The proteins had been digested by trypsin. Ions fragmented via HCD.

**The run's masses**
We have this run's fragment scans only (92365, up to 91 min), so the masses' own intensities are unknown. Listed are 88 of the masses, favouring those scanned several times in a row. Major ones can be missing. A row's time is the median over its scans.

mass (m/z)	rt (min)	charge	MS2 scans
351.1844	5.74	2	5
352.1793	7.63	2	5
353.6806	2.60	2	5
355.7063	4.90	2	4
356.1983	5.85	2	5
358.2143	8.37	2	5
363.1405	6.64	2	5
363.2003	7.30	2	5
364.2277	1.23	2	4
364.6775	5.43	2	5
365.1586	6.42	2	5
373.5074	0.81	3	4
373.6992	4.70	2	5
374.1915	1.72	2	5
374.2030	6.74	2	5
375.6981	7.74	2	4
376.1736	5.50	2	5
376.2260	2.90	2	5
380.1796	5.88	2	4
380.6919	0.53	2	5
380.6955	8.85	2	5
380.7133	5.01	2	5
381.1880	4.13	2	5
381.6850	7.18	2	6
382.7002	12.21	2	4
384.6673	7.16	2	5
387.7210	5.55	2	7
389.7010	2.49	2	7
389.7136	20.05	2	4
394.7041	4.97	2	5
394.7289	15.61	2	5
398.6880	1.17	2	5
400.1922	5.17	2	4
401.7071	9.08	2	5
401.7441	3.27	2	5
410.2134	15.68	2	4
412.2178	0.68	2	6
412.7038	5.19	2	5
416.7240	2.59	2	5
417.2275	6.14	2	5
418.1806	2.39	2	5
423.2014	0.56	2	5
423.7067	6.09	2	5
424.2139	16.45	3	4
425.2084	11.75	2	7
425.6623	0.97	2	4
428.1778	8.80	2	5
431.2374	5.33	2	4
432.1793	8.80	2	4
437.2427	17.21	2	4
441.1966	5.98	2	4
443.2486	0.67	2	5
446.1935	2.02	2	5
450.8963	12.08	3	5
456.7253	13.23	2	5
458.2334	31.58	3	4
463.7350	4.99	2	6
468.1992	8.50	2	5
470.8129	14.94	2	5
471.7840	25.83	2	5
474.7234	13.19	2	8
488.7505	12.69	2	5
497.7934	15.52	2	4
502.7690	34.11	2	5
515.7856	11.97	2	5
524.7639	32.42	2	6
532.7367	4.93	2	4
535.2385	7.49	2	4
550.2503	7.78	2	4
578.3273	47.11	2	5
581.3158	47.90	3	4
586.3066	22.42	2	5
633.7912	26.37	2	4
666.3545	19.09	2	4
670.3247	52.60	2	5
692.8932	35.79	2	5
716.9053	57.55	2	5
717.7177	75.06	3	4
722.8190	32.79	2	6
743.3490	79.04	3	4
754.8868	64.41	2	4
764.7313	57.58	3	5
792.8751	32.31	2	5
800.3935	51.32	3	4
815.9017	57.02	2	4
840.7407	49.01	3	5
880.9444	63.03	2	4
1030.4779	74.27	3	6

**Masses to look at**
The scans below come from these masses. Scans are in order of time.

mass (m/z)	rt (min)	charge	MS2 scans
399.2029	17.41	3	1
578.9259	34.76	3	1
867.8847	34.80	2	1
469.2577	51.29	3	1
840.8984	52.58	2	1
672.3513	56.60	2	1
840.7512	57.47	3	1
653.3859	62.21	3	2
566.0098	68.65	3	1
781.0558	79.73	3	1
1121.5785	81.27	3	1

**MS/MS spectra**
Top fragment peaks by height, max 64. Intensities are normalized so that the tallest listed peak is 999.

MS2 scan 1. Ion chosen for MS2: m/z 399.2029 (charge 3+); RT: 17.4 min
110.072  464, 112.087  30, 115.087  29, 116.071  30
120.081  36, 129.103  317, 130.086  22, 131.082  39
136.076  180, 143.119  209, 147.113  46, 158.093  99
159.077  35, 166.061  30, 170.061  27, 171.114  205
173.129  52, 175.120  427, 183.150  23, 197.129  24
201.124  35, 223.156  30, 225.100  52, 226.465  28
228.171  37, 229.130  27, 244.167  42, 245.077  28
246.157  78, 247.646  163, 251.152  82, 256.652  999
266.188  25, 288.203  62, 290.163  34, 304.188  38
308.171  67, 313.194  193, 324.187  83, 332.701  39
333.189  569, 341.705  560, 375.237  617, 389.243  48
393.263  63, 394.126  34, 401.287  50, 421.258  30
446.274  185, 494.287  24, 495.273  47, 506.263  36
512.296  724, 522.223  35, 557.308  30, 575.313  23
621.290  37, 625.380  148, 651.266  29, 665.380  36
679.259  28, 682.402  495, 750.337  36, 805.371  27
Candidates, best first:
1) VKYDDELSAR (0.99)
Peaks accounted for: 333.189 [y(3)], 175.120 [y(1)], 446.274 [y(4)], 136.076 [Y immonium], 158.093 [y(1)-NH3], 246.157 [y(2)], 228.171 [b(2)], 621.290 [b(5)], 750.337 [b(6)], 506.263 [b(4)], 522.223 [int. KYDD], 394.126 [int. YDD], 557.308 [y(5)-H2O], 112.087 [R-NH3 immonium], 229.130 [y(2)-NH3], 805.371 [y(7)], 575.313 [y(5)]

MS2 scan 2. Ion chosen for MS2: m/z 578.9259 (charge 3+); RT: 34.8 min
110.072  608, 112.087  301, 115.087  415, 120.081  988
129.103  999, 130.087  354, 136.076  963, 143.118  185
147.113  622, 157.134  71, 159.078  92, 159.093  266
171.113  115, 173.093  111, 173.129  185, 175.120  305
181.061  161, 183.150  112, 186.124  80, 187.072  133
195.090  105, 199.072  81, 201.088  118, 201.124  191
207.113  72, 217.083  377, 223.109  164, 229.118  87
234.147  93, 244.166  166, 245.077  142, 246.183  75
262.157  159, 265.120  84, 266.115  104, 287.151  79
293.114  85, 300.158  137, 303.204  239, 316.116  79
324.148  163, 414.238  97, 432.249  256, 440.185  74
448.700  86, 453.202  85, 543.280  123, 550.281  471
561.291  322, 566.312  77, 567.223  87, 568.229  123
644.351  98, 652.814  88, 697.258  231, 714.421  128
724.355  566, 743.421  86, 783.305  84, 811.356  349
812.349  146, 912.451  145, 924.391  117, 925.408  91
Candidates, best first:
1) DEWHENLSYEEGVK (0.99)
Peaks accounted for: 129.103 [y(1)-H2O], 136.076 [Y immonium], 147.113 [y(1)], 110.072 [H immonium], 724.355 [y(6)], 217.083 [a(2)], 130.087 [y(1)-NH3], 561.291 [y(5)], 159.093 [W immonium], 432.249 [y(4)], 303.204 [y(3)], 697.258 [b(5)], 245.077 [b(2)], 543.280 [y(5)-H2O], 924.391 [b(7)], 414.238 [y(4)-H2O], 652.814 [y(11)++], 316.116 [int. EEG], 246.183 [y(2)]

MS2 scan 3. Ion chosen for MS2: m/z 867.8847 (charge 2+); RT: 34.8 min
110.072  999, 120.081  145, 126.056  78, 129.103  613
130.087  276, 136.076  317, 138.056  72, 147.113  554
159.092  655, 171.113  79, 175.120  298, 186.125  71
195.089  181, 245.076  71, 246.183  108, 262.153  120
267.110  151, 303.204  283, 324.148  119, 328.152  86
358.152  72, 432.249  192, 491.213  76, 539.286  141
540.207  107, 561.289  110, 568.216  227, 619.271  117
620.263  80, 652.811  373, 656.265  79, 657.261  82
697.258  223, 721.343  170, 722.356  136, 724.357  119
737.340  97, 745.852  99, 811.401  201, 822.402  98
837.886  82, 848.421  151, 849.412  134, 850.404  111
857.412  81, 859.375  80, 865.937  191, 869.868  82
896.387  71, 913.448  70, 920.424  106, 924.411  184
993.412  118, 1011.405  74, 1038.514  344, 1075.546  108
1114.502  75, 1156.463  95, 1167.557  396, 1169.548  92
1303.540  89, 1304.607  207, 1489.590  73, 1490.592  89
Same neutral mass as scan 2, in a different charge state and at about the same time. Shared peaks include that scan's b(5), y(1), y(2), y(3), y(4), y(5), y(6) and y(11)++.
Candidates, best first:
1) DEWHENLSYEEGVK (0.99)
Peaks accounted for: 110.072 [H immonium], 159.092 [W immonium], 129.103 [y(1)-H2O], 147.113 [y(1)], 1167.557 [y(10)], 652.811 [y(11)++], 1038.514 [y(9)], 136.076 [Y immonium], 303.204 [y(3)], 130.087 [y(1)-NH3], 568.216 [b(4)], 697.258 [b(5)], 1304.607 [y(11)], 432.249 [y(4)], 267.110 [int. HE], 324.148 [int. WH], 724.357 [y(6)], 993.412 [b(8)-H2O], 561.289 [y(5)], 246.183 [y(2)], 745.852 [y(12)++], 737.340 [y(12)-NH3++], 1156.463 [b(9)-H2O], 1490.592 [b(12) 13C], 1303.540 [b(10)], 859.375 [p-NH3++], 1489.590 [b(12)], 245.076 [b(2)]

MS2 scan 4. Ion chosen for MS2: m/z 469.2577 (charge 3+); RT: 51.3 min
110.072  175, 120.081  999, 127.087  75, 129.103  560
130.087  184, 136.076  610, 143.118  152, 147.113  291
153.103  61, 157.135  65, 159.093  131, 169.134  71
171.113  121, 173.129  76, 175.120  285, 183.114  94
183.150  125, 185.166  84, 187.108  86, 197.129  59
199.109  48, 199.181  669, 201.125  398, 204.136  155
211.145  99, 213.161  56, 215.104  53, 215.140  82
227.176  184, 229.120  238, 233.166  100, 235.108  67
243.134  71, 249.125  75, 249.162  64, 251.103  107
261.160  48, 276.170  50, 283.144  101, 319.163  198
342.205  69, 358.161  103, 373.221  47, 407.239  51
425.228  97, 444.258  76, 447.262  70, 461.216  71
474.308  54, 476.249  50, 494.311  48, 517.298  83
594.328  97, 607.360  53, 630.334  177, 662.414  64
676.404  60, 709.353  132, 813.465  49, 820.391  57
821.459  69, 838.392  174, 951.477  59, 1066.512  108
Candidates, best first:
1) LILDIEDFKN[+0.9840]GK (0.99)
Peaks accounted for: 120.081 [F immonium], 199.181 [a(2)], 129.103 [y(1)-H2O], 201.125 [int. LD-CO], 147.113 [y(1)], 229.120 [int. LD], 319.163 [y(3)], 227.176 [b(2)], 130.087 [y(1)-NH3], 630.334 [b(11)++], 838.392 [y(7)], 204.136 [y(2)], 709.353 [y(6)], 1066.512 [y(9)], 358.161 [int. DIE], 594.328 [y(5)], 187.108 [y(2)-NH3], 215.140 [int. IE-CO], 243.134 [int. IE], 447.262 [y(4)], 342.205 [int. ILD], 951.477 [y(8)], 820.391 [y(7)-H2O], 476.249 [y(8)++], 276.170 [int. FK]

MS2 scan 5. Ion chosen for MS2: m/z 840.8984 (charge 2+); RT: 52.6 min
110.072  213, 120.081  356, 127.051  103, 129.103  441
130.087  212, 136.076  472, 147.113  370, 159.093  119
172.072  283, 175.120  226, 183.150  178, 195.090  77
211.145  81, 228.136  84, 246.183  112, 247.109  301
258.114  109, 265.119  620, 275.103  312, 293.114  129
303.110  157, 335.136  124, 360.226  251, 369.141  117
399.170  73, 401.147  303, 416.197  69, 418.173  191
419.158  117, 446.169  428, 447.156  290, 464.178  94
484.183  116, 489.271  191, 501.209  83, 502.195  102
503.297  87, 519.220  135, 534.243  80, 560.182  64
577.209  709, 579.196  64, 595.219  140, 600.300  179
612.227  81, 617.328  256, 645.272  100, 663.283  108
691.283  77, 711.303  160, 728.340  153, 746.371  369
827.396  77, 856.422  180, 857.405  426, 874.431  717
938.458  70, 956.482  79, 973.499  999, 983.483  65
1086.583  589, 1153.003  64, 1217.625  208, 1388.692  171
Candidates, best first:
1) EYGNMLVQEQENVK (0.99)
Peaks accounted for: 973.499 [y(8)], 874.431 [y(7)], 577.209 [b(5)-H2O], 265.119 [a(2)], 1086.583 [y(9)], 136.076 [Y immonium], 129.103 [y(1)-H2O], 446.169 [b(4)-H2O], 857.405 [y(7)-NH3], 147.113 [y(1)], 746.371 [y(6)], 275.103 [b(2)-H2O], 447.156 [b(4)-NH3], 172.072 [int. GN], 617.328 [y(5)], 360.226 [y(3)], 130.087 [y(1)-NH3], 1217.625 [y(10)], 489.271 [y(4)], 856.422 [y(7)-H2O], 600.300 [y(5)-NH3], 1388.692 [y(12)], 595.219 [b(5)], 293.114 [b(2)], 335.136 [int. YGN], 246.183 [y(2)], 464.178 [b(4)], 228.136 [int. VQ], 956.482 [y(8)-NH3], 691.283 [b(6)-NH3], 416.197 [int. GNML]

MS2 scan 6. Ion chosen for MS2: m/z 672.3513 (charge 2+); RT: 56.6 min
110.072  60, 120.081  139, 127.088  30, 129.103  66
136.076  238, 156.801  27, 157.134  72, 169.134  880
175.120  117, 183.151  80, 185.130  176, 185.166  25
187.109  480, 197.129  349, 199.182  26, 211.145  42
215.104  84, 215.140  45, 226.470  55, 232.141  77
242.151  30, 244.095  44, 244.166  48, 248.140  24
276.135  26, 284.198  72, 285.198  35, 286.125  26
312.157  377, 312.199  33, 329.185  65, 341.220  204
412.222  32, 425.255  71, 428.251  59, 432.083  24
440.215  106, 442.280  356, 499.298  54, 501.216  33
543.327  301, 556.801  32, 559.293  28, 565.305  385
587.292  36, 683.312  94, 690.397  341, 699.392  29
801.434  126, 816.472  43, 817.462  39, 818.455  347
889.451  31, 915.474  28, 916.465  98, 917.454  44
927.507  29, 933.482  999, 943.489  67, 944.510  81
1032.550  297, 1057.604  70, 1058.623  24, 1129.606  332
Candidates, best first:
1) DVPVDQFTPLGR (0.99)
Peaks accounted for: 933.482 [y(8)], 169.134 [int. VP-CO], 187.109 [a(2)], 565.305 [y(10)++], 312.157 [b(3)], 442.280 [y(4)], 197.129 [int. VP], 818.455 [y(7)], 690.397 [y(6)], 1129.606 [y(10)], 543.327 [y(5)], 1032.550 [y(9)], 120.081 [F immonium], 801.434 [y(7)-NH3], 175.120 [y(1)], 440.215 [int. PVDQ], 916.465 [y(8)-NH3], 215.104 [b(2)], 183.151 [int. PL-CO], 232.141 [y(2)], 425.255 [y(4)-NH3], 244.095 [int. DQ], 211.145 [int. PL], 915.474 [y(8)-H2O], 276.135 [int. QF], 248.140 [int. QF-CO]

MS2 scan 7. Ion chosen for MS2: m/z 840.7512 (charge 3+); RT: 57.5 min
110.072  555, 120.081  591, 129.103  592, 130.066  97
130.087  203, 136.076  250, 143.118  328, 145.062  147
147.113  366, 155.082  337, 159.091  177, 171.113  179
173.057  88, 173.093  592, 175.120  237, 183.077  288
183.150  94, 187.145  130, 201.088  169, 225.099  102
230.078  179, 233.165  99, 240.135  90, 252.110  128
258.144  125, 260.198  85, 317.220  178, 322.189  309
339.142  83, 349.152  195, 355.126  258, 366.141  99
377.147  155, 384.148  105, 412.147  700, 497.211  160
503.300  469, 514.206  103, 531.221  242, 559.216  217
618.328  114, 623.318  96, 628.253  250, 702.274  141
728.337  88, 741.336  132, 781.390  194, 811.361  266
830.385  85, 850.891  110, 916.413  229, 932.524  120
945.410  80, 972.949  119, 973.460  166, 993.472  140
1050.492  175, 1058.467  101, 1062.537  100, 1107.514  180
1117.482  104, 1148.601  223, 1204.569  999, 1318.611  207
Candidates, best first: no confident match

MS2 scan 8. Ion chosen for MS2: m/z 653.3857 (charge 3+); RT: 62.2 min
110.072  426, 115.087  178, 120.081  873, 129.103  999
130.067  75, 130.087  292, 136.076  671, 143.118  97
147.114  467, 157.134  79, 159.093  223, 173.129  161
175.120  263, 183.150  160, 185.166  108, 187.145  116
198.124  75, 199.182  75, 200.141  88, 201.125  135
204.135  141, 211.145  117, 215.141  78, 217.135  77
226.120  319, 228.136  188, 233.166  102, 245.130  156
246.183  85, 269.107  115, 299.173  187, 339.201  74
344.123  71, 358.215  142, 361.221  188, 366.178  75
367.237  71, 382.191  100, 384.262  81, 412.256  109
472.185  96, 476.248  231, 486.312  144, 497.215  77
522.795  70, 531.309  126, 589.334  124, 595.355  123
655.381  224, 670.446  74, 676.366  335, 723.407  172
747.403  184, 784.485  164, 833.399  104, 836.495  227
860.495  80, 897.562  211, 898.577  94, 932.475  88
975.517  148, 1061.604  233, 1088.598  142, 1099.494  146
Candidates, best first:
1) GGIALKPFLPQLQTTFVK (0.70)
2) GGLALKPFLPQLQTTFVK (0.30)
The sequence fits with Ile and with Leu.
Peaks accounted for under the best match: 129.103 [y(1)-H2O], 120.081 [F immonium], 147.114 [y(1)], 130.087 [y(1)-NH3], 1061.604 [y(9)], 836.495 [y(7)], 897.562 [b(9)], 228.136 [b(3)], 299.173 [b(4)], 723.407 [y(6)], 486.312 [int. LKPF], 358.215 [int. PFL], 531.309 [y(9)++], 595.355 [y(5)], 412.256 [b(5)], 200.141 [a(3)], 246.183 [y(2)], 384.262 [a(5)], 522.795 [y(9)-NH3++]

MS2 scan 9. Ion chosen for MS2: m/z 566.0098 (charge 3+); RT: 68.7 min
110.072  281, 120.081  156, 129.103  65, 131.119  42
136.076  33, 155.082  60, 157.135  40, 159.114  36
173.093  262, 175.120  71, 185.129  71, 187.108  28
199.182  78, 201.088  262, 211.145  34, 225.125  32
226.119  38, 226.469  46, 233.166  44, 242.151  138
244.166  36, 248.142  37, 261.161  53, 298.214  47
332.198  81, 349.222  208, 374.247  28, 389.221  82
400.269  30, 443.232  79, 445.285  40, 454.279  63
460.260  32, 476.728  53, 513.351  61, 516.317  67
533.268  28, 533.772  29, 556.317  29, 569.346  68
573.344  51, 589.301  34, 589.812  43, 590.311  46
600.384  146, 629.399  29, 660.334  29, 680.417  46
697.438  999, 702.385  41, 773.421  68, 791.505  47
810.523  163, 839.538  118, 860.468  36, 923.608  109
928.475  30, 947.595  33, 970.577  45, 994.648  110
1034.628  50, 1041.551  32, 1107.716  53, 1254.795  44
Candidates, best first:
1) AELQFLALLPSLRPK (0.99)
Peaks accounted for: 697.438 [y(6)], 201.088 [b(2)], 173.093 [a(2)], 349.222 [y(6)++], 810.523 [y(7)], 120.081 [F immonium], 600.384 [y(5)], 242.151 [int. LQ], 994.648 [y(9)], 923.608 [y(8)], 389.221 [int. LQF], 332.198 [int. FLA], 185.129 [int. LA], 773.421 [b(7)], 129.103 [y(1)-H2O], 454.279 [int. PSLR], 513.351 [y(4)], 261.161 [int. FL], 298.214 [int. LAL], 680.417 [y(6)-NH3], 233.166 [int. FL-CO], 1254.795 [y(11)], 702.385 [b(6)], 445.285 [int. FLAL], 157.135 [int. LA-CO], 244.166 [y(2)], 589.301 [b(5)], 211.145 [int. LP], 460.260 [int. QFLA], 400.269 [y(3)]

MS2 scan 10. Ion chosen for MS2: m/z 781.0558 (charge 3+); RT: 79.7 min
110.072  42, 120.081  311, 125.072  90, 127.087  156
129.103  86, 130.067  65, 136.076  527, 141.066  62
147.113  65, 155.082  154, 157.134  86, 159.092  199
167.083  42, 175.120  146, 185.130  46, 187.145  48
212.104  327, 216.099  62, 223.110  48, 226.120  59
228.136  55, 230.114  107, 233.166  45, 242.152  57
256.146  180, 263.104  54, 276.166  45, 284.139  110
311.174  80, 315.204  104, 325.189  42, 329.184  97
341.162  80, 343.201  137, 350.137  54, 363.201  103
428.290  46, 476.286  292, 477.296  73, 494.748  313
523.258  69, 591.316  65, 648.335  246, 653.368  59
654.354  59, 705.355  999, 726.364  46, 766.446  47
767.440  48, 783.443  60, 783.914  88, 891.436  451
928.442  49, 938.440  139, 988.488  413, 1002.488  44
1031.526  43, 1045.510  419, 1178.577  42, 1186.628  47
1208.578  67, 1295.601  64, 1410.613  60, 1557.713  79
Candidates, best first:
1) GTAILNTIFDSYGPWGGDISTR (0.99)
Peaks accounted for: 705.355 [y(7)], 136.076 [Y immonium], 891.436 [y(8)], 1045.510 [y(10)], 988.488 [y(9)], 212.104 [b(3)-H2O], 494.748 [y(9)++], 120.081 [F immonium], 476.286 [y(4)], 648.335 [y(6)], 159.092 [W immonium], 256.146 [int. PW-CO], 127.087 [int. GP-CO], 155.082 [int. GP], 175.120 [y(1)], 343.201 [b(4)], 284.139 [int. PW], 230.114 [b(3)], 315.204 [a(4)], 363.201 [y(3)], 329.184 [int. LNT], 157.134 [int. AI-CO], 311.174 [int. LNT-H2O], 341.162 [int. GPW], 1557.713 [y(14)], 523.258 [y(10)++], 1208.578 [y(11)], 591.316 [y(5)], 1295.601 [y(12)], 216.099 [int. NT], 141.066 [b(2)-H2O], 653.368 [b(7)-H2O], 654.354 [b(7)-NH3], 228.136 [int. LN], 263.104 [int. FD], 350.137 [int. FDS], 767.440 [b(8)-NH3], 766.446 [b(8)-H2O], 185.130 [int. AI], 276.166 [y(2)], 325.189 [b(4)-H2O]

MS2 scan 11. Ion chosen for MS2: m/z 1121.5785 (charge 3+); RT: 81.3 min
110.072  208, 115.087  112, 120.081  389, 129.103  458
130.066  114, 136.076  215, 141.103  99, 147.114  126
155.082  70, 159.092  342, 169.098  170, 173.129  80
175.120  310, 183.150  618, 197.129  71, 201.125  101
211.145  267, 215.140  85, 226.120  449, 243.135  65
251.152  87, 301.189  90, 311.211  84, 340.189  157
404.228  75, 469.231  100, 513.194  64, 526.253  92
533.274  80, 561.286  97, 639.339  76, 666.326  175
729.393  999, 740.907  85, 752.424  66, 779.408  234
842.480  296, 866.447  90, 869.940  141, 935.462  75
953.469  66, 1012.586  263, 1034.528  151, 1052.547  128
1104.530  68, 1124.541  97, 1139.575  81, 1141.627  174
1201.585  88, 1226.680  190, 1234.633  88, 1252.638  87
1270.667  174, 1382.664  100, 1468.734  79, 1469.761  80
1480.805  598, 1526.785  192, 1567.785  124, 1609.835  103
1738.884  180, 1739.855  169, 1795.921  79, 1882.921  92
Candidates, best first:
1) LHQDTAISSVSITDVWEPLEEGLLPVEQTR (0.75)
2) LHQDTAISSVSITDVWEPIEEGLLPVEQTR (0.20)
The sequence fits with Ile and with Leu.
Peaks accounted for under the best match: 729.393 [y(6)], 183.150 [int. PL-CO], 1480.805 [y(13)], 159.092 [W immonium], 175.120 [y(1)], 842.480 [y(7)], 211.145 [int. PL], 1012.586 [y(9)], 779.408 [b(7)], 110.072 [H immonium], 666.326 [b(6)], 1270.667 [y(11)], 1141.627 [y(10)], 340.189 [int. EPL], 1034.528 [b(10)-H2O], 1052.547 [b(10)], 1567.785 [b(15)], 1609.835 [y(14)], 201.125 [int. IS], 469.231 [int. EPLE], 561.286 [b(11)-H2O++], 526.253 [int. PLEEG], 1882.921 [b(17)], 866.447 [b(8)], 1234.633 [b(12)-H2O], 251.152 [b(2)], 1252.638 [b(12)], 215.140 [int. IT], 740.907 [y(13)++], 1139.575 [b(11)], 173.129 [int. IS-CO], 533.274 [y(4)], 1468.734 [b(14)], 1795.921 [y(15)], 639.339 [int. PLEEGL], 404.228 [y(3)], 935.462 [b(9)-H2O], 197.129 [int. PV], 953.469 [b(9)], 243.135 [int. LE]

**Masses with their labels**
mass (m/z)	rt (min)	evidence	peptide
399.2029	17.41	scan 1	VKYDDELSAR
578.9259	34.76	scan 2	DEWHENLSYEEGVK
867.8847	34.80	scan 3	DEWHENLSYEEGVK
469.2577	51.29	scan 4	LILDIEDFKN[+0.9840]GK
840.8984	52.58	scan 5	EYGNMLVQEQENVK
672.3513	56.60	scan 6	DVPVDQFTPLGR
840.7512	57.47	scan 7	unknown
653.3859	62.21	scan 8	GGIALKPFLPQLQTTFVK (I or L uncertain)
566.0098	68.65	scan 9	AELQFLALLPSLRPK
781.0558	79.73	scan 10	GTAILNTIFDSYGPWGGDISTR
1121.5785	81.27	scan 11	LHQDTAISSVSITDVWEPLEEGLLPVEQTR (I or L uncertain)